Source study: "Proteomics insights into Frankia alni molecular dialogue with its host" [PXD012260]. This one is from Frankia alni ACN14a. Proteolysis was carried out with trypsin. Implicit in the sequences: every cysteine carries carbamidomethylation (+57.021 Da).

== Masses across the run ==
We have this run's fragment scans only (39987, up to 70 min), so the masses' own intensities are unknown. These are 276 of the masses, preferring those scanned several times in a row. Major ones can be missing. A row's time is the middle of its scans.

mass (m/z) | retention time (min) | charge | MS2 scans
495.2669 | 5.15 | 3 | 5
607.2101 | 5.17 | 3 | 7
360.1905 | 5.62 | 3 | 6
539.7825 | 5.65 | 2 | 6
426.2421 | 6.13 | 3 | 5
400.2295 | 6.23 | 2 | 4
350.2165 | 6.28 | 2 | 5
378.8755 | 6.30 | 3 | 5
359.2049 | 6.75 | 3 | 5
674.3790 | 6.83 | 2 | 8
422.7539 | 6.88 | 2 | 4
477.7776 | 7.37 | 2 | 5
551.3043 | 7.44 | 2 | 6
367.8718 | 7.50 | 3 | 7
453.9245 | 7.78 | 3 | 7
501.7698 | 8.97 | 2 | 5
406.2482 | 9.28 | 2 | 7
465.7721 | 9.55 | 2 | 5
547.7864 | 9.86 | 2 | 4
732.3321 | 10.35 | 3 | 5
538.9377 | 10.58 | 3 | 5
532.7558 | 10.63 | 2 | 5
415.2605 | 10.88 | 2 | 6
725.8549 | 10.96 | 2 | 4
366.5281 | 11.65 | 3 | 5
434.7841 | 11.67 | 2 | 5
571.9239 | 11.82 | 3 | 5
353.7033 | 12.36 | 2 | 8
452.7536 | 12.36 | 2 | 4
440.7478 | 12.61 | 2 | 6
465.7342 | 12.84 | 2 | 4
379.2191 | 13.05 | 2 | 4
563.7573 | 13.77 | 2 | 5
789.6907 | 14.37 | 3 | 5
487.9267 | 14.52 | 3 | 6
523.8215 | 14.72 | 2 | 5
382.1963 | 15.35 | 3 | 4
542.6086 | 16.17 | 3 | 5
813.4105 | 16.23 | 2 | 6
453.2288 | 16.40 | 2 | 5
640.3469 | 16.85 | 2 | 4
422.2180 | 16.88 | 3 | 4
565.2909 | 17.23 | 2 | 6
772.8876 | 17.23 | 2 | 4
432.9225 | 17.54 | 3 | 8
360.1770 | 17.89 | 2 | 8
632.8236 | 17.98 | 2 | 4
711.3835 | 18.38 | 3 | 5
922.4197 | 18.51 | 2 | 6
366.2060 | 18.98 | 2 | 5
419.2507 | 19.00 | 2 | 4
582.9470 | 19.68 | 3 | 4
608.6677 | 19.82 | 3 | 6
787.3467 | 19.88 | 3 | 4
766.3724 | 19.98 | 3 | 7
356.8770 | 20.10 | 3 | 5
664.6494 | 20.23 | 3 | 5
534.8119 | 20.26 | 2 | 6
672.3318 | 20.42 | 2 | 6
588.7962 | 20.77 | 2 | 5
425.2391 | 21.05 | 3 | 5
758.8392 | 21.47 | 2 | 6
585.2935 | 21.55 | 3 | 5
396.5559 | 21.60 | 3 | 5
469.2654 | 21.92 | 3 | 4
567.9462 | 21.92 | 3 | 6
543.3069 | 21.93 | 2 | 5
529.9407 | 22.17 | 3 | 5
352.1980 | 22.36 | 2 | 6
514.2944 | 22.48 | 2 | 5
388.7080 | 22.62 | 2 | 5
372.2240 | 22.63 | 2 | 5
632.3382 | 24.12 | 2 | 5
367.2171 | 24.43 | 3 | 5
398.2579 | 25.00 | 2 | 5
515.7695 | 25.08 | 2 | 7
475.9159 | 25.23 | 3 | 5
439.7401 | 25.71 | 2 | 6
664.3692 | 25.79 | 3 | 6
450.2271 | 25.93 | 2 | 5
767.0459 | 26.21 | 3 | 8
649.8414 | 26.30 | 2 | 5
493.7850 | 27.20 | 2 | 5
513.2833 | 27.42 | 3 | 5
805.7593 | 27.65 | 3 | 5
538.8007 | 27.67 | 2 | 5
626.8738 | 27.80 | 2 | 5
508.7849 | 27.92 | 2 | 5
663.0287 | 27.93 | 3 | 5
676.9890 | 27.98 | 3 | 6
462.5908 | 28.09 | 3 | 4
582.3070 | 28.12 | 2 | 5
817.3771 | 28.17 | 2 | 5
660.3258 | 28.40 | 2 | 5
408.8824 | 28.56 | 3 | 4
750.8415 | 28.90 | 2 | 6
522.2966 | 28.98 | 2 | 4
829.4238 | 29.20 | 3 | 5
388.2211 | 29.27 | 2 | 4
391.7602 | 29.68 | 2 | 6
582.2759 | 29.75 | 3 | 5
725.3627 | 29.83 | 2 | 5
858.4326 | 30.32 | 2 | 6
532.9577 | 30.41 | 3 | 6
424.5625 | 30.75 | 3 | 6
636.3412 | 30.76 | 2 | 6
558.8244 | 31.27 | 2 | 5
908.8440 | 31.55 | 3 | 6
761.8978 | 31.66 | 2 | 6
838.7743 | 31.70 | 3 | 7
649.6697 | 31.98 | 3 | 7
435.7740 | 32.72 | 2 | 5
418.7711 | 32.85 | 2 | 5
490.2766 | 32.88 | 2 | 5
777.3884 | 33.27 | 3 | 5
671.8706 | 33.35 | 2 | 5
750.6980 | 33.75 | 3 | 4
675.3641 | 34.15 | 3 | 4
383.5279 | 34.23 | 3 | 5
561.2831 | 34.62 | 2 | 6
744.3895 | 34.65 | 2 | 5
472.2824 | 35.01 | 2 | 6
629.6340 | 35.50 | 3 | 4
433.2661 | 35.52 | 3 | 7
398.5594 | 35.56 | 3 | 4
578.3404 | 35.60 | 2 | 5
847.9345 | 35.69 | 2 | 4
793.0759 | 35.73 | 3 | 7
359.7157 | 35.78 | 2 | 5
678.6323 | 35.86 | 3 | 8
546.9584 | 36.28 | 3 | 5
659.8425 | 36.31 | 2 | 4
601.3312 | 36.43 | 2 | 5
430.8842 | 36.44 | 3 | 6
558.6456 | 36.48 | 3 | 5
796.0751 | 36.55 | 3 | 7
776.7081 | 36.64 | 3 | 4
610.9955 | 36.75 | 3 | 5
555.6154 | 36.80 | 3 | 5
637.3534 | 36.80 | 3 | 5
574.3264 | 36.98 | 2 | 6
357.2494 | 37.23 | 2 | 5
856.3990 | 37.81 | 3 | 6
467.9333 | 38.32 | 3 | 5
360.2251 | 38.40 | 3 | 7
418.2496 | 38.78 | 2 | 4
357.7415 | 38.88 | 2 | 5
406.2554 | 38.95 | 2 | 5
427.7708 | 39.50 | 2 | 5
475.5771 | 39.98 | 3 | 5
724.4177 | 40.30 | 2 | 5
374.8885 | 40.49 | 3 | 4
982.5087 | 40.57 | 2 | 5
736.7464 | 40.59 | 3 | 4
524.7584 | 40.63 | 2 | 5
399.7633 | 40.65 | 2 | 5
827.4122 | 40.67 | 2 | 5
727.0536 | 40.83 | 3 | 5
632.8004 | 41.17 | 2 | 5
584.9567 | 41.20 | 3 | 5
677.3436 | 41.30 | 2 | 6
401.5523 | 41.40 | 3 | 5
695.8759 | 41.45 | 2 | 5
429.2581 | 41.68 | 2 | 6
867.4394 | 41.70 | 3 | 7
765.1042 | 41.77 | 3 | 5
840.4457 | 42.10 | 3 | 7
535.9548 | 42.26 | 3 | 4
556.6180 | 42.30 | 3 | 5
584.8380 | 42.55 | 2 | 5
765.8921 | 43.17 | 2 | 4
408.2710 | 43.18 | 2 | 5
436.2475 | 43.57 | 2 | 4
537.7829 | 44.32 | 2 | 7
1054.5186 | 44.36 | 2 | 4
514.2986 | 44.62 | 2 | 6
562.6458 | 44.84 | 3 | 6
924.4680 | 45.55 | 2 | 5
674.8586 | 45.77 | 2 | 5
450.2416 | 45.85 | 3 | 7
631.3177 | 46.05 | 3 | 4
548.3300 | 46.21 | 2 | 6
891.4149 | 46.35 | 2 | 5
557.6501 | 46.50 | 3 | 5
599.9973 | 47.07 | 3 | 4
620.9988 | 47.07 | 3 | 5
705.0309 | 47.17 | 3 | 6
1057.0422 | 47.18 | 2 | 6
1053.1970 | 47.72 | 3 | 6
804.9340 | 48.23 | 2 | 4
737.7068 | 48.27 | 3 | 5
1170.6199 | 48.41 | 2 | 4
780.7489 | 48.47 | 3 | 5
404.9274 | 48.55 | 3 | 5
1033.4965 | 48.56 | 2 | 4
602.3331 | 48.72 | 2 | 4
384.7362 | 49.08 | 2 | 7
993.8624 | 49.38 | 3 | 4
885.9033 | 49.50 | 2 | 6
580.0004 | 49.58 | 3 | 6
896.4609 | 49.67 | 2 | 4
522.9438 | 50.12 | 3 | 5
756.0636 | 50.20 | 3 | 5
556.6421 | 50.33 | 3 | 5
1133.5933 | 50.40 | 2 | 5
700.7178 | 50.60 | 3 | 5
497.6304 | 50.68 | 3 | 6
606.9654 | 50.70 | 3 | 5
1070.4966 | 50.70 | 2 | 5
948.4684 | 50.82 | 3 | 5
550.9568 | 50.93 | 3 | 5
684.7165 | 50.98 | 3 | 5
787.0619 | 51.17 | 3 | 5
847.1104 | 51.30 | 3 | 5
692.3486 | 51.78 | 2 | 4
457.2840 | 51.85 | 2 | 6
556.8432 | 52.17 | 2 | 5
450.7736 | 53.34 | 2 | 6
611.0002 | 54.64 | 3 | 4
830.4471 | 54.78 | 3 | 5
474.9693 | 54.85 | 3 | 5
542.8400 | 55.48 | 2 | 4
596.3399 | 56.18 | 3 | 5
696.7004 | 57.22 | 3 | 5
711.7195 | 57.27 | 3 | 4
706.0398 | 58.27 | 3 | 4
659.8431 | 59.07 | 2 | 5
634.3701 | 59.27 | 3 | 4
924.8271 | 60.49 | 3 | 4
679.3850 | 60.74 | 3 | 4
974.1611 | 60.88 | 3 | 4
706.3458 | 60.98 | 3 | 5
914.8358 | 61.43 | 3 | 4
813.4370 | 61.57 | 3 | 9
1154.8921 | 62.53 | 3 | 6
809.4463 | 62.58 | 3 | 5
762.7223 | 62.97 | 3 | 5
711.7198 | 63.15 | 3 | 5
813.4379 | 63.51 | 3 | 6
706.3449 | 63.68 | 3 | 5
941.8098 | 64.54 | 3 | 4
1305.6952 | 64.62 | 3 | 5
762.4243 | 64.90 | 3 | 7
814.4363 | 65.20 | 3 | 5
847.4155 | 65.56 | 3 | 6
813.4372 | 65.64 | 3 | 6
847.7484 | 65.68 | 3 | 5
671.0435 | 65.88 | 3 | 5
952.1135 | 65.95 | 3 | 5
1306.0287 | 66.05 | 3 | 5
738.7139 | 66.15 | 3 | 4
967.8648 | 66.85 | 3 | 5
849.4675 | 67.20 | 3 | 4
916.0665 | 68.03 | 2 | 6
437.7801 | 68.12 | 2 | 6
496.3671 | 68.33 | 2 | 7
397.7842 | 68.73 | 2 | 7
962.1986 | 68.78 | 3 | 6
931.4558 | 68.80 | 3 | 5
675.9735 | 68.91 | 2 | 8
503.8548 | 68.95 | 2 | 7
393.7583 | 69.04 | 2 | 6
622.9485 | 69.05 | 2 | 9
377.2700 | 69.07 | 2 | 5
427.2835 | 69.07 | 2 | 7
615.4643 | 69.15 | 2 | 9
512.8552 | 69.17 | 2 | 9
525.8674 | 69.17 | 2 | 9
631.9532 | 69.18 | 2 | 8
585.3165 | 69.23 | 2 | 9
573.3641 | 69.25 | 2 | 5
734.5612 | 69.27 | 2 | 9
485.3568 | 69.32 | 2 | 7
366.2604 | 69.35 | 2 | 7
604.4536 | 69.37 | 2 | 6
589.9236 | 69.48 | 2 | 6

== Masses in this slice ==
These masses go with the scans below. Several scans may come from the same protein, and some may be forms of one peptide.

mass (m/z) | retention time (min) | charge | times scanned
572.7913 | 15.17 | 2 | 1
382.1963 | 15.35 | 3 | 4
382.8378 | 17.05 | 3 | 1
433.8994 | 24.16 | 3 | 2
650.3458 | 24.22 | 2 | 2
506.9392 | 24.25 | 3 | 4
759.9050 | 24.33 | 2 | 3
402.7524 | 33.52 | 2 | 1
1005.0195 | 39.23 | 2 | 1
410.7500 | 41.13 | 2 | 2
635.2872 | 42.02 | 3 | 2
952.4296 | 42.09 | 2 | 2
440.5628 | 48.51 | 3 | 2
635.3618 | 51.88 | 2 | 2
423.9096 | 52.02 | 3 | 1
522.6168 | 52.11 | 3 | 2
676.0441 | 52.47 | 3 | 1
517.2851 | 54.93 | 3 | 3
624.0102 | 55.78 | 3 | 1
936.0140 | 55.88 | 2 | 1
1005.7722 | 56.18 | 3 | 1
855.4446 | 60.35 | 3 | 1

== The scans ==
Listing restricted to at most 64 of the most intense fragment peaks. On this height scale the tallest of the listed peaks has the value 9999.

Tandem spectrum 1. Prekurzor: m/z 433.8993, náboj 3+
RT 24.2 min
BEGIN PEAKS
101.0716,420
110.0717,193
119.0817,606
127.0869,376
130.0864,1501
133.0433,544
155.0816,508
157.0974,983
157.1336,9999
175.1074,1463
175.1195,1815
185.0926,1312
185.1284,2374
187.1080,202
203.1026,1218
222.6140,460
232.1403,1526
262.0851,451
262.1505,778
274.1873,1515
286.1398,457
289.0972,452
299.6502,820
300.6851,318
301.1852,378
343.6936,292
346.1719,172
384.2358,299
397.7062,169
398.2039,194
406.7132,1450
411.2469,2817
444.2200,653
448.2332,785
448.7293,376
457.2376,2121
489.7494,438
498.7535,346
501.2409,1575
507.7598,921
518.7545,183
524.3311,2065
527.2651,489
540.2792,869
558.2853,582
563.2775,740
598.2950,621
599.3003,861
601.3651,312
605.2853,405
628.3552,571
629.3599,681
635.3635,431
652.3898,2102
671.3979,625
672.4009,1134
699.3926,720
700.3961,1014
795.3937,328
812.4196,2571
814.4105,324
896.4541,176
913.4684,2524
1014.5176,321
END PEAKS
ID: ALTTTCQLHVR
Probability: 99%
Alternatives: none in contention
Source protein: Succinate dehydrogenase iron-sulfur protein (sdhB, Q0RE26)
Marked peaks:
imm(Q)	101.0716
imm(H)	110.0717
imm(C(cam))	133.0433
a2	157.1336
int(TT-CO)	175.1074
y1	175.1195
int(TT-H2O)	185.0926
b2	185.1284
int(TT)	203.1026
int(TC)	262.0851
y2	274.1873
int(CQ)	289.0972
y6-NH3²⁺	398.2039
y6²⁺	406.7132
y3	411.2469
y7-H2O²⁺	448.2332
y7-NH3²⁺	448.7293
y7²⁺	457.2376
y8-H2O²⁺	498.7535
y8²⁺	507.7598
y4	524.3311
y9²⁺	558.2853
y5-NH3	635.3635
y5	652.3898
y6-NH3	795.3937
y6	812.4196
y7	913.4684
y8	1014.5176
Likely co-fragmented peptide: AGVRPFAPGPDGR, 3+, precursor 432.90. Ions: y2 232.1403, b4 384.2358, y4 444.2200, y5 501.2409, y6 598.2950, b6 628.3552, b7 699.3926

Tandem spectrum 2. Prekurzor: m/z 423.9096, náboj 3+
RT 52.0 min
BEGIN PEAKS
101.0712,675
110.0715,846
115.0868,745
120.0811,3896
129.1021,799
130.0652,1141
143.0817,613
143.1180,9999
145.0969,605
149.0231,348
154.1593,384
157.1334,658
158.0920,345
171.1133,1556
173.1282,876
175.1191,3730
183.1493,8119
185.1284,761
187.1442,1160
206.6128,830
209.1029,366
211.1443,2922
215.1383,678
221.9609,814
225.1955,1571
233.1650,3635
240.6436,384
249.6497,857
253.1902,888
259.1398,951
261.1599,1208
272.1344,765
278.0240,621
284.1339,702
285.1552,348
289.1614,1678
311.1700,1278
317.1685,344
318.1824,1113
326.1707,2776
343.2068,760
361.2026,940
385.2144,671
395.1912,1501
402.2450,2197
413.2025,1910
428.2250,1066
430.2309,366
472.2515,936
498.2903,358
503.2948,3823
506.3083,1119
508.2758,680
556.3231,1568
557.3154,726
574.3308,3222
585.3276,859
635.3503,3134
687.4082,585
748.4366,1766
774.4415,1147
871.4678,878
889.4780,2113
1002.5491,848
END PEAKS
ID: GIPLDSIATLNR
Probability: 99%
Alternatives: none in contention
Source protein: Succinate dehydrogenase iron-sulfur protein (sdhB, Q0RE26)
Marked peaks:
a2	143.1180
y1-NH3	158.0920
b2	171.1133
y1	175.1191
y2-NH3	272.1344
y2	289.1614
int(PLD)	326.1707
y3-NH3	385.2144
y3	402.2450
int(PLDS)	413.2025
y4	503.2948
y5-H2O	556.3231
y5	574.3308
y6	687.4082
y7	774.4415
y8-H2O	871.4678
y8	889.4780
y9	1002.5491

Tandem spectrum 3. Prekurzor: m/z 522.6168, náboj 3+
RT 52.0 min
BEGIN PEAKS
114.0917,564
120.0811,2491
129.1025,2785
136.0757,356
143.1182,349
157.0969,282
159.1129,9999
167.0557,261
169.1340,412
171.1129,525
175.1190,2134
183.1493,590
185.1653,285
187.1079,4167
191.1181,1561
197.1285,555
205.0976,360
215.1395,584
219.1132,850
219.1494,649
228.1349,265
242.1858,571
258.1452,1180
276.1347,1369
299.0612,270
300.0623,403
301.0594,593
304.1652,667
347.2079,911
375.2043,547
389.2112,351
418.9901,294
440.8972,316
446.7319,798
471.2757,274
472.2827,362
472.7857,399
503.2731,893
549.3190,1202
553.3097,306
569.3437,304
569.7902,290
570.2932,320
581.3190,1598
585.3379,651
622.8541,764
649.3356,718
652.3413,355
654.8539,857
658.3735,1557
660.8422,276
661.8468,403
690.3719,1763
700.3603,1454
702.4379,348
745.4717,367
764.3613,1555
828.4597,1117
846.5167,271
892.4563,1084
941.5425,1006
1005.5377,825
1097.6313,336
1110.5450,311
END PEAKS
ID: SVAFGVLKDLM[Oxidation]VDR
Probability: 99%
Alternatives: none in contention
Source protein: Succinate dehydrogenase iron-sulfur protein (sdhB, Q0RE26)
Marked peaks:
imm(F)	120.0811
int(GV-CO)	129.1025
int(VA-CO)	143.1182
int(GV)	157.0969
a2	159.1129
int(VA)	171.1129
y1	175.1190
b2	187.1079
int(AF-CO)	191.1181
int(FG)	205.0976
int(AF)	219.1132
int(LK)	242.1858
b3	258.1452
int(AFG)	276.1347
int(FGV)	304.1652
int(VAFG)	375.2043
y3	389.2112
y7²⁺	446.7319
y8-CH4SO²⁺	471.2757
y8²⁺	503.2731
y10-CH4SO²⁺	549.3190
y10²⁺	581.3190
y5-CH4SO	585.3379
y11-CH4SO²⁺	622.8541
y5	649.3356
y11²⁺	654.8539
y12-CH4SO²⁺	658.3735
y12²⁺	690.3719
y6-CH4SO	700.3603
y6	764.3613
y7-CH4SO	828.4597
y7	892.4563
y8-CH4SO	941.5425
y8	1005.5377
y10-CH4SO	1097.6313

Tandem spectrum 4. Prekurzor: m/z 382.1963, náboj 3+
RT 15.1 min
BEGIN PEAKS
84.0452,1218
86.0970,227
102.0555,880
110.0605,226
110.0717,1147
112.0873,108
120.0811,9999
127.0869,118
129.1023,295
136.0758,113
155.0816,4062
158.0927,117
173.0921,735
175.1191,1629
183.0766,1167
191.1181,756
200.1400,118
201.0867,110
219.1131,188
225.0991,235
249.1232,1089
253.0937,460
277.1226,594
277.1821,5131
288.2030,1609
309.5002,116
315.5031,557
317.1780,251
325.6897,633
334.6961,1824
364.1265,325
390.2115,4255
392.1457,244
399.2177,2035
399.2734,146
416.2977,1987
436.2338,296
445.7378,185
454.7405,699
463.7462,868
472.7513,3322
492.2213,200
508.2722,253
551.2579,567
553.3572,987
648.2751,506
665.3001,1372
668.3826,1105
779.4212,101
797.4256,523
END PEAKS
ID: EAFEDHKLR
Probability: 99%
Alternatives: none in contention
Source protein: Transcriptional regulatory protein (FRAAL0653, Q0RSX7)
Marked peaks:
imm(E-H2O)	84.0452
imm(L/I)	86.0970
a1	102.0555
imm(H)	110.0717
imm(R-NH3)	112.0873
imm(F)	120.0811
y1-NH3	158.0927
a2	173.0921
y1	175.1191
b2-H2O	183.0766
int(AF-CO)	191.1181
y3-NH3²⁺	200.1400
b2	201.0867
int(AF)	219.1131
int(DH-CO)	225.0991
int(DH)	253.0937
y4²⁺	277.1821
y2	288.2030
y7³⁺	315.5031
y5-H2O²⁺	325.6897
y5²⁺	334.6961
y6-H2O²⁺	390.2115
int(FED)	392.1457
y6²⁺	399.2177
y3-NH3	399.2734
y3	416.2977
y7-H2O²⁺	463.7462
y7²⁺	472.7513
y8²⁺	508.2722
y4	553.3572
y5	668.3826
y6-H2O	779.4212
y6	797.4256

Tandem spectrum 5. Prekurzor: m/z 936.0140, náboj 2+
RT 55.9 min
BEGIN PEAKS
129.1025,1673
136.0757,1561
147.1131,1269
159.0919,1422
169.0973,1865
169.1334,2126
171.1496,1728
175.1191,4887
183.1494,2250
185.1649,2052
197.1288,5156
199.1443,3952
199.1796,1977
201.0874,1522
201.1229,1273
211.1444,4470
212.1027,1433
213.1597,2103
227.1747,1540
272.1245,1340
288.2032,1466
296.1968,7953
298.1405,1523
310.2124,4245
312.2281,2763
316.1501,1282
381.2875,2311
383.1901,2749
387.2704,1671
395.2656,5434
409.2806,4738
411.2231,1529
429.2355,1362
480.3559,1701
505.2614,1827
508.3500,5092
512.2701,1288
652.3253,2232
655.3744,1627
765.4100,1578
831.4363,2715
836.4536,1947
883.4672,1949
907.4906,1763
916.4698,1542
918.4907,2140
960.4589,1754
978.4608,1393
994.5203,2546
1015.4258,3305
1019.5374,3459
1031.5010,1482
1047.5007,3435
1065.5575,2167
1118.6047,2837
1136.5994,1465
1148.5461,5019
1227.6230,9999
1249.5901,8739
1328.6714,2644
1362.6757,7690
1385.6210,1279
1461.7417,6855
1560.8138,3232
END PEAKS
ID: IPVVVLTTSEAEEDVLR picked at isotope +1
Probability: 99%
Alternatives: none in contention
Source protein: Transcriptional regulatory protein (FRAAL0653, Q0RSX7)
Marked peaks:
y1	175.1191
a2	183.1494
b2	211.1444
y2	288.2032
int(PVV)	296.1968
b3	310.2124
int(VVL)	312.2281
a4	381.2875
y3	387.2704
int(PVVV)	395.2656
b4	409.2806
a5	480.3559
b5	508.3500
y8	960.4589
y9	1047.5007
y10	1148.5461
y11	1249.5901
y12	1362.6757
y13	1461.7417
y14	1560.8138

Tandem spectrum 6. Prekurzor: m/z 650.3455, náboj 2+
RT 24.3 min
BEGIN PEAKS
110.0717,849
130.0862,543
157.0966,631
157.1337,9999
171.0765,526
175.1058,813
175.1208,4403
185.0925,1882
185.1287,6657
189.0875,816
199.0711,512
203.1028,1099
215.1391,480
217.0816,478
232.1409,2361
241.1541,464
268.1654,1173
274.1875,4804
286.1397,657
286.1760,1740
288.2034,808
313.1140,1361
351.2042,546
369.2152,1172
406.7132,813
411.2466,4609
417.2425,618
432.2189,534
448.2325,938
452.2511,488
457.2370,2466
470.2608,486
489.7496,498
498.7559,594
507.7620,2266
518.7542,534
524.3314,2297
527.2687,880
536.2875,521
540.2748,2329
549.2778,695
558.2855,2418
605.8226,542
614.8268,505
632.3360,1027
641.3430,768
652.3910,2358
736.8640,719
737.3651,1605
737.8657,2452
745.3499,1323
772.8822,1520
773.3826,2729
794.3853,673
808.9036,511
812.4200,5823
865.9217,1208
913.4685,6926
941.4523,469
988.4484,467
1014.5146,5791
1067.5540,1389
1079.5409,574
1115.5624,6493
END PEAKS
The same neutral mass as scan 1, in a different charge state and at about the same time. The peaks in common include that scan's y5, y6, y6²⁺, y7, y7²⁺, y8, y8²⁺ and y9²⁺.
ID: ALTTTCQLHVR
Probability: 99%
Alternatives: none in contention
Source protein: Succinate dehydrogenase iron-sulfur protein (sdhB, Q0RE26)
Marked peaks:
imm(H)	110.0717
a2	157.1337
int(TT-CO)	175.1058
y1	175.1208
int(TT-H2O)	185.0925
b2	185.1287
int(TT)	203.1028
int(LT)	215.1391
b3-H2O	268.1654
y2	274.1875
b3	286.1760
b4-H2O	369.2152
y6²⁺	406.7132
y3	411.2466
y7-H2O²⁺	448.2325
y7²⁺	457.2370
b5-H2O	470.2608
y8-H2O²⁺	498.7559
y8²⁺	507.7620
y4	524.3314
y9-H2O²⁺	549.2778
y9²⁺	558.2855
y10-H2O²⁺	605.8226
y10²⁺	614.8268
precursor-H2O²⁺	641.3430
y5	652.3910
y6	812.4200
y7	913.4685
y8	1014.5146
y9	1115.5624

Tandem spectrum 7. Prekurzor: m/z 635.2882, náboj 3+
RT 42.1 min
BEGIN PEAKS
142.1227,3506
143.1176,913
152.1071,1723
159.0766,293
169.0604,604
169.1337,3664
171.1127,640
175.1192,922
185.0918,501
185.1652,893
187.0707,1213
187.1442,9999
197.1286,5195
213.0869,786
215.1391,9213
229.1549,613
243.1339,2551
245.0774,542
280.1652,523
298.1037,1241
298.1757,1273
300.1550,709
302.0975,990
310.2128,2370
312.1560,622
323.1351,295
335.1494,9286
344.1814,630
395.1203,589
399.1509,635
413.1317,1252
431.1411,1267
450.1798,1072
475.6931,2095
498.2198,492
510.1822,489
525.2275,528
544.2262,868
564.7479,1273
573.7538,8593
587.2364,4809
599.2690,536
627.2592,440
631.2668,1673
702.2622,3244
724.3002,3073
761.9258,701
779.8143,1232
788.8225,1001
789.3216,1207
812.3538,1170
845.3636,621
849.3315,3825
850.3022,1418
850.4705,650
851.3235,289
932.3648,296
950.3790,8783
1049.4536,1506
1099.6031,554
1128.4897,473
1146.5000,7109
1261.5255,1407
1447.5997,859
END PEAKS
ID: LTLEGEDPVTFDHDCR
Probability: 99%
Alternatives: none in contention
Source protein: Succinate dehydrogenase iron-sulfur protein (sdhB, Q0RE26)
Marked peaks:
int(EG-CO)	159.0766
int(EG-H2O)	169.0604
y1	175.1192
int(DP-CO)	185.0918
int(EG)	187.0707
a2	187.1442
b2-H2O	197.1286
int(DP)	213.0869
b2	215.1391
int(LE)	243.1339
int(ED)	245.0774
int(PVT-H2O)	280.1652
int(PVT)	298.1757
int(LEG)	300.1550
int(GED)	302.0975
b3-H2O	310.2128
int(DPV)	312.1560
y2	335.1494
int(TLE)	344.1814
int(GEDP)	399.1509
int(EGED)	431.1411
y3	450.1798
y7²⁺	475.6931
y8²⁺	525.2275
y9-H2O²⁺	564.7479
y9²⁺	573.7538
y4	587.2364
y10²⁺	631.2668
y5	702.2622
y12²⁺	724.3002
y13-H2O²⁺	779.8143
y13²⁺	788.8225
y13²⁺+i	789.3216
y14²⁺	845.3636
y6	849.3315
y7-H2O	932.3648
y7	950.3790
y8	1049.4536
y9-H2O	1128.4897
y9	1146.5000
y10	1261.5255
y12	1447.5997

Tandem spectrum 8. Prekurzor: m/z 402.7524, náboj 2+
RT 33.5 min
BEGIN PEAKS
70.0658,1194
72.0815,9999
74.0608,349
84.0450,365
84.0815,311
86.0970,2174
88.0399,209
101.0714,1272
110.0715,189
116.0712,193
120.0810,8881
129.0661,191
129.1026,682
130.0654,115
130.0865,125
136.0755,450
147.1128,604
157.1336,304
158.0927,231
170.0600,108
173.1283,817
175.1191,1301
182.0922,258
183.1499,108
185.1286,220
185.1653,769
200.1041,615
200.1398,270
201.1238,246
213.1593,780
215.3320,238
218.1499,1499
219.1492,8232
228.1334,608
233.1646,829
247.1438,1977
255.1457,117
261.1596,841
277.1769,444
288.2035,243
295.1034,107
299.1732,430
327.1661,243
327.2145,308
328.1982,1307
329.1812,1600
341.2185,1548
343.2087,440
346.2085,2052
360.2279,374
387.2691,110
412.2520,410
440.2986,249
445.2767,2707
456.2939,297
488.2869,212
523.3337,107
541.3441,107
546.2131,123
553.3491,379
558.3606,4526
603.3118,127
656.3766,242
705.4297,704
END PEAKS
ID: VFLVQAK
Probability: 99%
Alternatives: none in contention
Source protein: L,D-TPase catalytic domain-containing protein (FRAAL0103, Q0RUF6)
Marked peaks:
imm(V)	72.0815
imm(Q-NH3)	84.0450
imm(K-NH3)	84.0815
imm(L/I)	86.0970
imm(Q)	101.0714
imm(F)	120.0810
y1-H2O	129.1026
y1-NH3	130.0865
y1	147.1128
int(LV-CO)	185.1653
int(QA)	200.1041
y2-H2O	200.1398
y2-NH3	201.1238
int(LV)	213.1593
y2	218.1499
a2	219.1492
int(VQ)	228.1334
int(FL-CO)	233.1646
b2	247.1438
int(FL)	261.1596
int(VQA)	299.1732
y3-H2O	328.1982
y3-NH3	329.1812
int(LVQ)	341.2185
y3	346.2085
b3	360.2279
int(LVQA)	412.2520
y4	445.2767
int(FLVQ)	488.2869
y5	558.3606
y6	705.4297

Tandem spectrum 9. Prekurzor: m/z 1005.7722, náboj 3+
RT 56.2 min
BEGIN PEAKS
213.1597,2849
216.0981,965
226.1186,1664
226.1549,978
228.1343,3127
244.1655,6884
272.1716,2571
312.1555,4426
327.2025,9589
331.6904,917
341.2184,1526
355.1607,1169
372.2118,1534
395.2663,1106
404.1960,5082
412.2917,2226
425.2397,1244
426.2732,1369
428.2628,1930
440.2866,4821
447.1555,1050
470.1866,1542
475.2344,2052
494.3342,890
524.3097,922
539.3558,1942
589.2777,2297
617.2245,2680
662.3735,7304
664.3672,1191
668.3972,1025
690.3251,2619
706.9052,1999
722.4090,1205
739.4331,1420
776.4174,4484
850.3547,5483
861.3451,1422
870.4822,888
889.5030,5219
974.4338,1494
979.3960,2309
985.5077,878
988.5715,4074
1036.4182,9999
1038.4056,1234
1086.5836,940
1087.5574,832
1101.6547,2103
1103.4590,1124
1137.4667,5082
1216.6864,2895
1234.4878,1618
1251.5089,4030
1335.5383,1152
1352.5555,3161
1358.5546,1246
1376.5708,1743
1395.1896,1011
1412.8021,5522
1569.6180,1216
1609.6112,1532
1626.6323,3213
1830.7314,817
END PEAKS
ID: VLNLVEAMDAEGFGGCTNTGECTNACPK
Probability: 99%
Alternatives: none in contention
Source protein: Succinate dehydrogenase iron-sulfur protein (sdhB, Q0RE26)
Marked peaks:
b2	213.1597
int(TN)	216.0981
y2-H2O	226.1549
int(LN)	228.1343
y2	244.1655
b3	327.2025
int(LNL)	341.2184
y3	404.1960
a4	412.2917
b4	440.2866
int(EAMD)	447.1555
y4	475.2344
b5	539.3558
y5	589.2777
b6	668.3972
y6	690.3251
b7-NH3	722.4090
b7	739.4331
y7	850.3547
b8	870.4822
y8	979.3960
b9	985.5077
y9	1036.4182
y10	1137.4667
y11-NH3	1234.4878
y11	1251.5089
y12-NH3	1335.5383
y12	1352.5555
y14	1569.6180
y15-NH3	1609.6112
y15	1626.6323
y17	1830.7314
Likely co-fragmented peptide: ILPQEDM[Oxidation]PFLEDGTPVDIVLNPHGVPR, 3+, precursor 1005.52. Ions: y2 272.1716, y4 428.2628, y6 662.3735, y7 776.4174, y8 889.5030, y9 988.5715, y10 1101.6547, y11 1216.6864, y13 1412.8021

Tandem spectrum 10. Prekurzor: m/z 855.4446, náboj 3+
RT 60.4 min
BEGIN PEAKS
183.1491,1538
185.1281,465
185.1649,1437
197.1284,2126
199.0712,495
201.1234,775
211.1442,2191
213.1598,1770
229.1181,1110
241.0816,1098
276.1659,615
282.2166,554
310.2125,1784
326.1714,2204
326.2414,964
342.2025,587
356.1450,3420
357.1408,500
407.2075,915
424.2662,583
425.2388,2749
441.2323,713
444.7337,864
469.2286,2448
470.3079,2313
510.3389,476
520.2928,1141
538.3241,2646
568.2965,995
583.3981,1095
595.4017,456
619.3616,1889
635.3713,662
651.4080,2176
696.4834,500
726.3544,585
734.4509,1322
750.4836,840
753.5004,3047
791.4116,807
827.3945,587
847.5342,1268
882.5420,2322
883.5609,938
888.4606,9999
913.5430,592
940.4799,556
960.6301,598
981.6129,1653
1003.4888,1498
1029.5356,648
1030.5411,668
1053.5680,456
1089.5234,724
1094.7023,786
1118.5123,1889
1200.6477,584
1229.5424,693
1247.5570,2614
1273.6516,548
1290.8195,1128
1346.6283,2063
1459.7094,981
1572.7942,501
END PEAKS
ID: [Acetyl]-SEPLVPVEVLLVEDDPGDVLMTR
Probability: 99%
Alternatives: none in contention
Source protein: Transcriptional regulatory protein (FRAAL0653, Q0RSX7)
Marked peaks:
b2-H2O	241.0816
y2	276.1659
int(PLV)	310.2125
int(PVE)	326.1714
int(VLL)	326.2414
int(EVL)	342.2025
b3	356.1450
y3	407.2075
int(VPVE)	425.2388
a4	441.2323
y8²⁺	444.7337
b4	469.2286
y4	520.2928
int(PVEVL)	538.3241
b5	568.2965
y5	619.3616
int(PVEVLL)	651.4080
y7	791.4116
y8	888.4606
y9	1003.4888
y10	1118.5123
y11-H2O	1229.5424
y11	1247.5570
y12	1346.6283
y13	1459.7094
y14	1572.7942

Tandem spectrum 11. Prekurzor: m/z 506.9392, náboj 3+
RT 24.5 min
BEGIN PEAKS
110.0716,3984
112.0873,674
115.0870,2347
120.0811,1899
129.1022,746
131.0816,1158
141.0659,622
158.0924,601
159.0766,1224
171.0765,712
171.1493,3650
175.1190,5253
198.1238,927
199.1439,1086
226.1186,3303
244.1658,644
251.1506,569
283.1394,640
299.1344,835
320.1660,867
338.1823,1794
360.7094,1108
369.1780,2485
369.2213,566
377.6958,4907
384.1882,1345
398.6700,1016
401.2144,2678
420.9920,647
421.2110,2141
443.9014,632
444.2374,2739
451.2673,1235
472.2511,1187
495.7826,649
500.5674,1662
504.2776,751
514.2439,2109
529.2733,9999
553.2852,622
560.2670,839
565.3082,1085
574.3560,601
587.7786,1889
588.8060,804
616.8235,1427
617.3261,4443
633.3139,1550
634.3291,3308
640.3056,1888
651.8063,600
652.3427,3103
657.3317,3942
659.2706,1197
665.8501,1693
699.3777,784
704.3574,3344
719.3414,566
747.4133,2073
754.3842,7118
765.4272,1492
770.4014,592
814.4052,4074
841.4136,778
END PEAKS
ID: VTHLNSLPQGAPER
Probability: 99%
Alternatives: none in contention
Source protein: Succinate dehydrogenase iron-sulfur protein (sdhB, Q0RE26)
Marked peaks:
imm(H)	110.0716
imm(R-NH3)	112.0873
y1-NH3	158.0924
y1	175.1190
int(PQ-CO)	198.1238
int(PQ)	226.1186
int(HL)	251.1506
int(PQG)	283.1394
b3	338.1823
y7²⁺	377.6958
y3-NH3	384.1882
y3	401.2144
b4	451.2673
y4	472.2511
y5	529.2733
b5	565.3082
b6-H2O	634.3291
y6-NH3	640.3056
b6	652.3427
y6	657.3317
b7-H2O	747.4133
y7	754.3842
b7	765.4272

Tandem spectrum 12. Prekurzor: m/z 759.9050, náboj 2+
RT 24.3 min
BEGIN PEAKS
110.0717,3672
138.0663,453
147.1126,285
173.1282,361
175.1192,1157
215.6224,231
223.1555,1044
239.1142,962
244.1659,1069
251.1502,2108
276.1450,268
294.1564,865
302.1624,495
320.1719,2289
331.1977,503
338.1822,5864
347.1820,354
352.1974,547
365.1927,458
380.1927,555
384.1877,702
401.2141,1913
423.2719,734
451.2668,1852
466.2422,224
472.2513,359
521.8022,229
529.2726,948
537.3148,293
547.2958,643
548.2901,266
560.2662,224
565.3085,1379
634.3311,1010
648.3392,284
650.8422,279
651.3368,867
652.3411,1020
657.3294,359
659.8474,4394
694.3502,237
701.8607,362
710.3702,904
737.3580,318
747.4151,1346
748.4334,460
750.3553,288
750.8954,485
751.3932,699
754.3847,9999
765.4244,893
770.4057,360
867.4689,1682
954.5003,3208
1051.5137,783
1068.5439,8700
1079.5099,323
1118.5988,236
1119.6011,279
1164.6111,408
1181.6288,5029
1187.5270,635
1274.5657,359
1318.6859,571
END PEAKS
The same neutral mass as scan 11, at another charge and at about the same time. Recurring here: scan 11's b6, b7, y1, y3, y4, y5, y6 and y7.
ID: VTHLNSLPQGAPER
Probability: 99%
Alternatives: none in contention
Source protein: Succinate dehydrogenase iron-sulfur protein (sdhB, Q0RE26)
Marked peaks:
imm(H)	110.0717
a2	173.1282
y1	175.1192
int(HL-CO)	223.1555
int(TH)	239.1142
int(HL)	251.1502
b3-H2O	320.1719
b3	338.1822
int(THL)	352.1974
int(HLN)	365.1927
y3-NH3	384.1877
y3	401.2141
a4	423.2719
b4	451.2668
int(THLN)	466.2422
y4	472.2513
y5	529.2726
a5	537.3148
b5-H2O	547.2958
b5	565.3085
b6-H2O	634.3311
y12-H2O²⁺	650.8422
y12-NH3²⁺	651.3368
b6	652.3411
y6	657.3294
y12²⁺	659.8474
y13-NH3²⁺	701.8607
y13²⁺	710.3702
y7-NH3	737.3580
b7-H2O	747.4151
precursor-H2O²⁺	750.8954
precursor-NH3²⁺	751.3932
y7	754.3847
b7	765.4244
y8	867.4689
y9	954.5003
y10-NH3	1051.5137
y10	1068.5439
b11	1118.5988
b11+i	1119.6011
y11-NH3	1164.6111
y11	1181.6288
y12	1318.6859

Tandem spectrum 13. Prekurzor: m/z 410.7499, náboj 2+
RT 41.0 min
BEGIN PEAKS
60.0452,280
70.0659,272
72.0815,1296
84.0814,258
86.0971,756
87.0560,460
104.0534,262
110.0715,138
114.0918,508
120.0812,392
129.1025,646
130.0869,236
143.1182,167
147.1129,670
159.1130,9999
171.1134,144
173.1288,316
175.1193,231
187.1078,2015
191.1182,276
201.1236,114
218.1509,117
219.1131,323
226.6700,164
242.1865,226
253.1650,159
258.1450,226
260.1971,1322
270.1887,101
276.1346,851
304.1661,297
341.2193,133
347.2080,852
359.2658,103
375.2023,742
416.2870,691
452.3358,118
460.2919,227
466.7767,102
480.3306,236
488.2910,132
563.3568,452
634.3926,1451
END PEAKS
Against scan 3, the neutral mass is about 745.34 Da lighter. Recurring here: that scan's b2 and b3. Moved by the same mass: scan 3's y7 to 147.1129 (y1 here), y8 to 260.1971 (y2 here).
ID: SVAFGVLK
Probability: 99%
Alternatives: none in contention
Source protein: Succinate dehydrogenase iron-sulfur protein (sdhB, Q0RE26)
Marked peaks:
a1	60.0452
imm(V)	72.0815
imm(K-NH3)	84.0814
imm(L/I)	86.0971
imm(F)	120.0812
y1-H2O	129.1025
y1-NH3	130.0869
int(VA-CO)	143.1182
y1	147.1129
a2	159.1130
int(VA)	171.1134
b2	187.1078
int(AF-CO)	191.1182
int(AF)	219.1131
y2-H2O	242.1865
b3	258.1450
y2	260.1971
int(AFG)	276.1346
int(FGV)	304.1661
y3	359.2658
int(VAFG)	375.2023
y4	416.2870
y5	563.3568
y6	634.3926

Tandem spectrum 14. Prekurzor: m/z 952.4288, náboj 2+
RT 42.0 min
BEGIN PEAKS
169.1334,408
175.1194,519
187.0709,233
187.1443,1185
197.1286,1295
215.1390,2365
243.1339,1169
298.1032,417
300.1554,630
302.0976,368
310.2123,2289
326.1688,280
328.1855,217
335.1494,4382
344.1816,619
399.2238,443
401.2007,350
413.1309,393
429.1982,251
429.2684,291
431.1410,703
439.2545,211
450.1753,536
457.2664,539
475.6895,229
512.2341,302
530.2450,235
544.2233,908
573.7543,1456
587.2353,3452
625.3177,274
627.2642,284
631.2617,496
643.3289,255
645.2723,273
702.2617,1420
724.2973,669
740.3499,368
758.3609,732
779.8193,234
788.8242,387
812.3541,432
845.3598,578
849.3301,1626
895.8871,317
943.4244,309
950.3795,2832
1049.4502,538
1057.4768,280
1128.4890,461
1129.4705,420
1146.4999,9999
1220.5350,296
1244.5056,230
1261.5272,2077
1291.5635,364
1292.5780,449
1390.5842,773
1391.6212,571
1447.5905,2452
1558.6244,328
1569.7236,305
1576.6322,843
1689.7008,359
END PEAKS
Same neutral mass as scan 7, in a different charge state and at about the same time. Recurring here: that scan's y9, y9²⁺, y10, y10²⁺, y12, y12²⁺, y13²⁺ and y14²⁺.
ID: LTLEGEDPVTFDHDCR
Probability: 99%
Alternatives: none in contention
Source protein: Succinate dehydrogenase iron-sulfur protein (sdhB, Q0RE26)
Marked peaks:
y1	175.1194
int(EG)	187.0709
a2	187.1443
b2-H2O	197.1286
b2	215.1390
int(LE)	243.1339
int(LEG)	300.1554
int(GED)	302.0976
b3-H2O	310.2123
int(TLE-H2O)	326.1688
y2	335.1494
int(TLE)	344.1816
int(TLEG)	401.2007
int(LEGE)	429.1982
a4	429.2684
int(EGED)	431.1410
b4-H2O	439.2545
y3	450.1753
b4	457.2664
y9²⁺	573.7543
y4	587.2353
b6-H2O	625.3177
y10²⁺	631.2617
b6	643.3289
y5	702.2617
y12²⁺	724.2973
b7-H2O	740.3499
b7	758.3609
y13-H2O²⁺	779.8193
y13²⁺	788.8242
y14²⁺	845.3598
y6	849.3301
y15²⁺	895.8871
precursor-H2O²⁺	943.4244
y7	950.3795
y8	1049.4502
y9-H2O	1128.4890
y9-NH3	1129.4705
y9	1146.4999
y10-NH3	1244.5056
y10	1261.5272
y12	1447.5905
y13-H2O	1558.6244
y13	1576.6322

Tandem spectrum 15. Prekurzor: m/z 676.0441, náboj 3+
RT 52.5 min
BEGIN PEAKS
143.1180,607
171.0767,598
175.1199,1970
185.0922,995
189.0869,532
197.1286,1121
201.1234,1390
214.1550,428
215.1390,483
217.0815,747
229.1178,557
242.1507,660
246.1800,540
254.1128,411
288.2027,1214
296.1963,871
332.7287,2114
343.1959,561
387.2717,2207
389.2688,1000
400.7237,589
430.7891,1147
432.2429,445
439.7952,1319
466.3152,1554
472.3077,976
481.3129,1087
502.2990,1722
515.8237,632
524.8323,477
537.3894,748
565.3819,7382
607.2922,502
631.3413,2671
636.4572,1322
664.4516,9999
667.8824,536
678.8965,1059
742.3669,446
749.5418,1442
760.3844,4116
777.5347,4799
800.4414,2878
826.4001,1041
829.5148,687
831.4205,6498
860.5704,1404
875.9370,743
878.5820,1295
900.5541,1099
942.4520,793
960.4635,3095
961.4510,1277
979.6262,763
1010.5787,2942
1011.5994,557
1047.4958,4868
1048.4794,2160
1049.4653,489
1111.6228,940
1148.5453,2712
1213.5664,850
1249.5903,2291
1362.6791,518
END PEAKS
ID: RIPVVVLTTSEAEEDVLR
Probability: 99%
Alternatives: none in contention
Source protein: Transcriptional regulatory protein (FRAAL0653, Q0RSX7)
Marked peaks:
int(TS-H2O)	171.0767
y1	175.1199
int(TS)	189.0869
int(PV)	197.1286
int(LT)	215.1390
int(SE)	217.0815
y2	288.2027
int(PVV)	296.1963
b6²⁺	332.7287
y3	387.2717
b7²⁺	389.2688
b8-H2O²⁺	430.7891
b8²⁺	439.7952
b4	466.3152
b9-H2O²⁺	481.3129
y4	502.2990
b10-H2O²⁺	524.8323
a5	537.3894
b5	565.3819
y5	631.3413
a6	636.4572
b6	664.4516
y6-H2O	742.3669
a7	749.5418
y6	760.3844
b7	777.5347
y7	831.4205
b8-H2O	860.5704
b8	878.5820
y8-H2O	942.4520
y8	960.4635
b9	979.6262
y9	1047.4958
y10	1148.5453
y11	1249.5903
y12	1362.6791

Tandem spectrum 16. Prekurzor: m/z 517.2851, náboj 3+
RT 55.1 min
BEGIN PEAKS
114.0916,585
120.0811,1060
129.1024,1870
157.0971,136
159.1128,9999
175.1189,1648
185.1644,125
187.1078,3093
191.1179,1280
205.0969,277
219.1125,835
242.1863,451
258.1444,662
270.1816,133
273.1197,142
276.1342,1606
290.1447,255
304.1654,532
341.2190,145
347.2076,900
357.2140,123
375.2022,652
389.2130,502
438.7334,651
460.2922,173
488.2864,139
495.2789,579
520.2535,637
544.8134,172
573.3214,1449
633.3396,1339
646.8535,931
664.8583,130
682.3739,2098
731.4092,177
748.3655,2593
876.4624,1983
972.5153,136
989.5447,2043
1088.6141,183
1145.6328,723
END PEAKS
Relative to scan 3, the neutral mass is about 16.00 Da lighter. Recurring here: scan 3's b2, b3, y1 and y3. Shifted by that mass, divided by the ion's charge: scan 3's y5 to 633.3396, y6 to 748.3655, y7 to 876.4624, y7²⁺ to 438.7334, y8 to 989.5447.
ID: SVAFGVLKDLMVDR
Probability: 99%
Alternatives: none in contention
Source protein: Succinate dehydrogenase iron-sulfur protein (sdhB, Q0RE26)
Marked peaks:
imm(F)	120.0811
int(GV-CO)	129.1024
int(GV)	157.0971
a2	159.1128
y1	175.1189
b2	187.1078
int(AF-CO)	191.1179
int(FG)	205.0969
int(AF)	219.1125
int(LK)	242.1863
b3	258.1444
int(GVL)	270.1816
y2-NH3	273.1197
int(AFG)	276.1342
y2	290.1447
int(FGV)	304.1654
int(LKD)	357.2140
int(VAFG)	375.2022
y3	389.2130
y7²⁺	438.7334
y8²⁺	495.2789
y4	520.2535
y9²⁺	544.8134
y10²⁺	573.3214
y5	633.3396
y11²⁺	646.8535
y12²⁺	682.3739
y6	748.3655
y7	876.4624
y8-NH3	972.5153
y8	989.5447
y9	1088.6141
y10	1145.6328

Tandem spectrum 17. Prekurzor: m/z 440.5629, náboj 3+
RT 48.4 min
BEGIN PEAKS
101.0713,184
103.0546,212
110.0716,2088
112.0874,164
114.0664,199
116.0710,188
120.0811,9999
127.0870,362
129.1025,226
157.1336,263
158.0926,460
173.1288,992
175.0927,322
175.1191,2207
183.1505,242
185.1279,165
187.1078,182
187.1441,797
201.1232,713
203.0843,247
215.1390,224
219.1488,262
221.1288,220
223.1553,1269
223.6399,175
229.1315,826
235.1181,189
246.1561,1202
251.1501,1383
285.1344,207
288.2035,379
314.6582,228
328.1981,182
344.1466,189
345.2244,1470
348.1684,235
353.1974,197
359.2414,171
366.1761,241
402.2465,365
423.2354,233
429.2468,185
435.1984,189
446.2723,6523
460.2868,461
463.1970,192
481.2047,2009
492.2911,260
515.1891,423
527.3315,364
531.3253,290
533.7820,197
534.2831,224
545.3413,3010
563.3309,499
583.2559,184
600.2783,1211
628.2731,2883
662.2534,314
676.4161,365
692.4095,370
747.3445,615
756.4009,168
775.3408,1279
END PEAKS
ID: HIDDFFVTVAR
Probability: 99%
Alternatives: none in contention
Source protein: Transcriptional regulatory protein (FRAAL0653, Q0RSX7)
Marked peaks:
imm(H)	110.0716
imm(R-NH3)	112.0874
imm(F)	120.0811
y1-NH3	158.0926
int(VT-CO)	173.1288
y1	175.1191
int(VT)	201.1232
a2	223.1553
y4²⁺	223.6399
y2-NH3	229.1315
y2	246.1561
b2	251.1501
y3-NH3	328.1981
int(IDD)	344.1466
y3	345.2244
b3-H2O	348.1684
b3	366.1761
y4-NH3	429.2468
y4	446.2723
b4-H2O	463.1970
b4	481.2047
y5-H2O	527.3315
y5	545.3413
a5	600.2783
b5	628.2731
y6	692.4095
a6	747.3445
b6	775.3408

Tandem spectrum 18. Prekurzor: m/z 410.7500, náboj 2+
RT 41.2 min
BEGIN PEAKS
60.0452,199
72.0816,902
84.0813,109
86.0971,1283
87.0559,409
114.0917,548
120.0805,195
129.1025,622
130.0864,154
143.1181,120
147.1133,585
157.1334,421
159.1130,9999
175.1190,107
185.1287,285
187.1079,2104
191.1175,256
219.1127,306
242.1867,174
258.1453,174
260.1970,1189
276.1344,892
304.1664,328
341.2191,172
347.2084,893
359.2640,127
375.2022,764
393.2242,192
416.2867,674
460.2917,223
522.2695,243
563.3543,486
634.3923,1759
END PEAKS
The same precursor as scan 13 and at about the same time. The peaks in common include scan 13's b2, b3, y1, y2, y3, y4, y5 and y6.
ID: SVAFGVLK
Probability: 99%
Alternatives: none in contention
Source protein: Succinate dehydrogenase iron-sulfur protein (sdhB, Q0RE26)
Marked peaks:
a1	60.0452
imm(V)	72.0816
imm(K-NH3)	84.0813
imm(L/I)	86.0971
imm(F)	120.0805
y1-H2O	129.1025
y1-NH3	130.0864
y1	147.1133
a2	159.1130
b2	187.1079
int(AF-CO)	191.1175
int(AF)	219.1127
y2-H2O	242.1867
b3	258.1453
y2	260.1970
int(AFG)	276.1344
int(FGV)	304.1664
y3	359.2640
int(VAFG)	375.2022
y4	416.2867
y5	563.3543
y6	634.3923

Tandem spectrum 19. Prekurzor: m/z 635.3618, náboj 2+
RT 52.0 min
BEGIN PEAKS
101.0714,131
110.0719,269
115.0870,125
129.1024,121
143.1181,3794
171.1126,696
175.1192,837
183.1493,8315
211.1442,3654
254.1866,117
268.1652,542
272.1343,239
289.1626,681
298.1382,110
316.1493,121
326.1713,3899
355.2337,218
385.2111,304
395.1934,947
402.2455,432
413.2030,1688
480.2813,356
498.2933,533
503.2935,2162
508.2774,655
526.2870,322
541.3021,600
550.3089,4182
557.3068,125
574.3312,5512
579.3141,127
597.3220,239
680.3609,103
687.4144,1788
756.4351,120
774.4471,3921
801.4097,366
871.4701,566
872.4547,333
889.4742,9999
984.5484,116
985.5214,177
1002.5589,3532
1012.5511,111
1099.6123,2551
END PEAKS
Same neutral mass as scan 2, at another charge and at about the same time. Recurring here: that scan's y2, y3, y4, y5, y6, y7, y8 and y9.
ID: GIPLDSIATLNR
Probability: 99%
Alternatives: none in contention
Source protein: Succinate dehydrogenase iron-sulfur protein (sdhB, Q0RE26)
Marked peaks:
a2	143.1181
b2	171.1126
y1	175.1192
int(IP-CO)	183.1493
int(IP)	211.1442
b3	268.1652
y2-NH3	272.1343
y2	289.1626
int(LDS-H2O)	298.1382
int(LDS)	316.1493
int(PLD)	326.1713
y3	402.2455
int(PLDS)	413.2030
y4	503.2935
int(PLDSI)	526.2870
y10-H2O²⁺	541.3021
y10²⁺	550.3089
y5-NH3	557.3068
y5	574.3312
int(PLDSIA)	597.3220
y6	687.4144
y7-H2O	756.4351
y7	774.4471
y8-H2O	871.4701
y8-NH3	872.4547
y8	889.4742
y9-H2O	984.5484
y9	1002.5589
y10	1099.6123

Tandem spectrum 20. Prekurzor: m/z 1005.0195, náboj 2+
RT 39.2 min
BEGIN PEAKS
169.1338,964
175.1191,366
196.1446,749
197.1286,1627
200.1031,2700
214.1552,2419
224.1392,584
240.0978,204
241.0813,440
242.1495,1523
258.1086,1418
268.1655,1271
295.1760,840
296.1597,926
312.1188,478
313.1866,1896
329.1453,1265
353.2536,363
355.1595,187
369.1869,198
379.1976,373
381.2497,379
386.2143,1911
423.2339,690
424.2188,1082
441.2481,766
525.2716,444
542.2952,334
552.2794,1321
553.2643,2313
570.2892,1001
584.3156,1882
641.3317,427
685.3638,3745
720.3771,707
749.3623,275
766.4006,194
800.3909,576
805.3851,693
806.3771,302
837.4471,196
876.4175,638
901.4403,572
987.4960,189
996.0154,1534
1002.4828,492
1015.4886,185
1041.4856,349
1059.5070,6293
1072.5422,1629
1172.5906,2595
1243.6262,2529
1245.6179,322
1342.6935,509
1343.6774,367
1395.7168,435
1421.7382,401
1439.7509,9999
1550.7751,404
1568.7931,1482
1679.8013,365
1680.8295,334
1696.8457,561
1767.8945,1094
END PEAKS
ID: QIAQEPVAIGTTDTPTPGGR
Probability: 99%
Alternatives: none in contention
Source protein: L,D-TPase catalytic domain-containing protein (FRAAL0103, Q0RUF6)
Marked peaks:
int(PV-CO)	169.1338
y1	175.1191
int(PV)	197.1286
int(AQ)	200.1031
a2	214.1552
b2-H2O	224.1392
int(QE-H2O)	240.0978
b2	242.1495
int(QE)	258.1086
int(PVA)	268.1655
b3-H2O	295.1760
b3-NH3	296.1597
b3	313.1866
int(AQE)	329.1453
int(QEP)	355.1595
y4-NH3	369.1869
int(PVAI)	381.2497
y4	386.2143
b4-H2O	423.2339
b4-NH3	424.2188
b4	441.2481
a5	542.2952
b5-H2O	552.2794
b5-NH3	553.2643
b5	570.2892
y6	584.3156
y7	685.3638
y15²⁺	720.3771
y8	800.3909
b8	837.4471
y9	901.4403
precursor-H2O²⁺	996.0154
y10	1002.4828
y11-H2O	1041.4856
y11	1059.5070
y12	1172.5906
y13	1243.6262
y14	1342.6935
y15-H2O	1421.7382
y15	1439.7509
y16-H2O	1550.7751
y16	1568.7931
y17	1696.8457
y18	1767.8945

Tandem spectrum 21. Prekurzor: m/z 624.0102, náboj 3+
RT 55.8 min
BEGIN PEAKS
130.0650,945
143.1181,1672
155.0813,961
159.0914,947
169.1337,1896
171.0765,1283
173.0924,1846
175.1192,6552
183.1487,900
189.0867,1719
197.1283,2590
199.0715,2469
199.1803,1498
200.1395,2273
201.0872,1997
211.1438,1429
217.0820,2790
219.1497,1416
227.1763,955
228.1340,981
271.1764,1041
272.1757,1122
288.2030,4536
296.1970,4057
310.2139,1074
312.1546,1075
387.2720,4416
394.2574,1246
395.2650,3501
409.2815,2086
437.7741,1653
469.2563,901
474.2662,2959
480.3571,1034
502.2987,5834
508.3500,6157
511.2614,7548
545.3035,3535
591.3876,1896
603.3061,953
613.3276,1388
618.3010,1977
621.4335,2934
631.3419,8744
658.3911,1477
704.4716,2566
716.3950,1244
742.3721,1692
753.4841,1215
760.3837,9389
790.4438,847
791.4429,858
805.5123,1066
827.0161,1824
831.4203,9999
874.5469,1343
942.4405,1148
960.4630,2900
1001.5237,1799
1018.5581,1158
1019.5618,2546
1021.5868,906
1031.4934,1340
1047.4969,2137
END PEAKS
Relative to scan 15, the neutral mass is about 156.10 Da lighter. The peaks in common include scan 15's y2, y3, y4, y5, y6, y7, y8 and y9. Shifted by that mass: that scan's b4 to 310.2139 (b3 here), b5 to 409.2815 (b4 here), b6 to 508.3500 (b5 here), b7 to 621.4335 (b6 here).
ID: IPVVVLTTSEAEEDVLR
Probability: 99%
Alternatives: none in contention
Source protein: Transcriptional regulatory protein (FRAAL0653, Q0RSX7)
Marked peaks:
int(PV-CO)	169.1337
int(TS-H2O)	171.0765
int(EA-CO)	173.0924
y1	175.1192
a2	183.1487
int(TS)	189.0867
int(PV)	197.1283
int(SE-H2O)	199.0715
int(EA)	201.0872
b2	211.1438
int(SE)	217.0820
y2-NH3	271.1764
y2	288.2030
int(PVV)	296.1970
b3	310.2139
y3	387.2720
int(PVVV)	395.2650
b4	409.2815
a5	480.3571
y4	502.2987
b5	508.3500
y5-H2O	613.3276
b6	621.4335
y5	631.3419
b7-H2O	704.4716
y6-H2O	742.3721
y6	760.3837
b8-H2O	805.5123
y7	831.4203
y8	960.4630
b10-H2O	1021.5868
y9	1047.4969

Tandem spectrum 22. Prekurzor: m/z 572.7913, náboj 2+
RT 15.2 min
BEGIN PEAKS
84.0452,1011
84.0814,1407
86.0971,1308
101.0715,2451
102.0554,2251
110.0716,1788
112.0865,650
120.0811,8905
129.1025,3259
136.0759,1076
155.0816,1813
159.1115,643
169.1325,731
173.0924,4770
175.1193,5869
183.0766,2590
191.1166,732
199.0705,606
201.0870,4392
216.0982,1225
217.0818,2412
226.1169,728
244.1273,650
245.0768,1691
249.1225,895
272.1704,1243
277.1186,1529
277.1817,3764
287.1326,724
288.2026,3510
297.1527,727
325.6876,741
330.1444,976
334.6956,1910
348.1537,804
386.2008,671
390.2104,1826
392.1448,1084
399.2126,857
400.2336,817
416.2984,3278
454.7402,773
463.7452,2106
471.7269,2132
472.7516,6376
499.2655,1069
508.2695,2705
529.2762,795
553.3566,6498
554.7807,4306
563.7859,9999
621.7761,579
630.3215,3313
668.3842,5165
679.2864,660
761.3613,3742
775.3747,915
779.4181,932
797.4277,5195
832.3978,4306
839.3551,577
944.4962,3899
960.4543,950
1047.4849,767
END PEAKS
The same neutral mass as scan 4, at another charge and at about the same time. Shared peaks include that scan's y4, y4²⁺, y5, y5²⁺, y6, y6²⁺, y7²⁺ and y8²⁺.
ID: EAFEDHKLR
Probability: 99%
Alternatives: none in contention
Source protein: Transcriptional regulatory protein (FRAAL0653, Q0RSX7)
Marked peaks:
imm(E-H2O)	84.0452
imm(K-NH3)	84.0814
imm(L/I)	86.0971
a1	102.0554
imm(H)	110.0716
imm(R-NH3)	112.0865
imm(F)	120.0811
a2	173.0924
y1	175.1193
b2-H2O	183.0766
b2	201.0870
int(ED-CO)	217.0818
int(ED)	245.0768
int(FE-CO)	249.1225
int(FE)	277.1186
y4²⁺	277.1817
y2	288.2026
y5-H2O²⁺	325.6876
b3-H2O	330.1444
y5²⁺	334.6956
b3	348.1537
y6-H2O²⁺	390.2104
int(FED)	392.1448
y6²⁺	399.2126
y3	416.2984
y7-H2O²⁺	463.7452
y7²⁺	472.7516
y8-H2O²⁺	499.2655
y8²⁺	508.2695
y4	553.3566
precursor-H2O²⁺	563.7859
y5	668.3842
y6-H2O	779.4181
y6	797.4277
y7	944.4962
Likely co-fragmented peptide: VSQAMTEQPR, 2+, precursor 573.78. Ions: y2 272.1704, b4 386.2008, y3 400.2336, y4 529.2762, y5 630.3215, y6 761.3613, y7 832.3978, y8 960.4543, y9 1047.4849

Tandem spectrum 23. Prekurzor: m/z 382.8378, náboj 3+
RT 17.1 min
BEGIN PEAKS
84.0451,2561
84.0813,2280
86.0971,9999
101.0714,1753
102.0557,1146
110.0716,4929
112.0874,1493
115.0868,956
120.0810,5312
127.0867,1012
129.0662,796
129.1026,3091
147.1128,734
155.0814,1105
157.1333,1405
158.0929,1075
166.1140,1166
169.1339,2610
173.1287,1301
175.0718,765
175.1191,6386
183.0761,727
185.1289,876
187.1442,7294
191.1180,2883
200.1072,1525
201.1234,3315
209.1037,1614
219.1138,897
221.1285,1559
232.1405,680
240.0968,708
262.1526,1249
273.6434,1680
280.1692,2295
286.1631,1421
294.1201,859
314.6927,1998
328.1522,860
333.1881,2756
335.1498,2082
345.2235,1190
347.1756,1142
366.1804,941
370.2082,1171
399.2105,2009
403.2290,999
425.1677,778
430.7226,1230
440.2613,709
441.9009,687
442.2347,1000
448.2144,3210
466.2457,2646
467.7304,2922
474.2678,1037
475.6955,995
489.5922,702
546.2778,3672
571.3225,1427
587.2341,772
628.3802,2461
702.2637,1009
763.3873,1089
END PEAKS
Compared with scan 7, this peptide measures about 757.35 Da lighter. Shared peaks include scan 7's y1, y2, y4, y5 and y7²⁺.
ID: PVTFDHDCR
Probability: 99%
Alternatives: none in contention
Source protein: Succinate dehydrogenase iron-sulfur protein (sdhB, Q0RE26)
Marked peaks:
imm(H)	110.0716
imm(R-NH3)	112.0874
imm(F)	120.0810
y1-NH3	158.0929
a2	169.1339
y1	175.1191
b3-H2O	280.1692
y4²⁺	294.1201
y2	335.1498
y6²⁺	425.1677
y7²⁺	475.6955
y4	587.2341
y5	702.2637

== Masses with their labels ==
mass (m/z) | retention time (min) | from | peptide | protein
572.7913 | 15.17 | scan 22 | EAFEDHKLR | Transcriptional regulatory protein (Q0RSX7)
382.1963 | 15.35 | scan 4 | EAFEDHKLR | Transcriptional regulatory protein (Q0RSX7)
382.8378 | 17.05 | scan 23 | PVTFDHDCR | sdhB
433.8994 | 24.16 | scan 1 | ALTTTCQLHVR | sdhB
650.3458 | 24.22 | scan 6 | ALTTTCQLHVR | sdhB
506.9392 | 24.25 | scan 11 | VTHLNSLPQGAPER | sdhB
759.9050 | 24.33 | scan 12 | VTHLNSLPQGAPER | sdhB
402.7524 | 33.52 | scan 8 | VFLVQAK | L,D-TPase catalytic domain-containing protein (Q0RUF6)
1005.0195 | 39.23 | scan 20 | QIAQEPVAIGTTDTPTPGGR | L,D-TPase catalytic domain-containing protein (Q0RUF6)
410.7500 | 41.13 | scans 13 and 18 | SVAFGVLK | sdhB
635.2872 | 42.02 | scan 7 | LTLEGEDPVTFDHDCR | sdhB
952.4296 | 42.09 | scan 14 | LTLEGEDPVTFDHDCR | sdhB
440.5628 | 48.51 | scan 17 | HIDDFFVTVAR | Transcriptional regulatory protein (Q0RSX7)
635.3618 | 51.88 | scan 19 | GIPLDSIATLNR | sdhB
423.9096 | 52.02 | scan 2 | GIPLDSIATLNR | sdhB
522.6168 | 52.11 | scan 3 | SVAFGVLKDLM[Oxidation]VDR | sdhB
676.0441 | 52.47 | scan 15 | RIPVVVLTTSEAEEDVLR | Transcriptional regulatory protein (Q0RSX7)
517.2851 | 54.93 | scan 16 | SVAFGVLKDLMVDR | sdhB
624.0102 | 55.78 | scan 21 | IPVVVLTTSEAEEDVLR | Transcriptional regulatory protein (Q0RSX7)
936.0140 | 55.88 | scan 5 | IPVVVLTTSEAEEDVLR picked at isotope +1 | Transcriptional regulatory protein (Q0RSX7)
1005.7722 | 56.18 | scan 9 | VLNLVEAMDAEGFGGCTNTGECTNACPK | sdhB
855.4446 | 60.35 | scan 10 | [Acetyl]-SEPLVPVEVLLVEDDPGDVLMTR | Transcriptional regulatory protein (Q0RSX7)

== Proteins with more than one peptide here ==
- Scans 1, 2, 3, 6, 7, 9, 11, 12, 13, 14, 16, 18, 19 and 23: 8 peptides of Succinate dehydrogenase iron-sulfur protein (sdhB, Q0RE26). These scans cover residues 44-59, 79-89, 104-117, 182-195 and 199-238 of its 248 residues.
- Scans 4, 5, 10, 15, 17, 21 and 22: 5 peptides of Transcriptional regulatory protein (FRAAL0653, Q0RSX7). These scans cover residues 2-33, 90-107 and 132-142 of its 146 residues.
- Scans 8 and 20: 2 peptides of L,D-TPase catalytic domain-containing protein (FRAAL0103, Q0RUF6). These scans cover residues 95-101 and 152-171 of its 255 residues.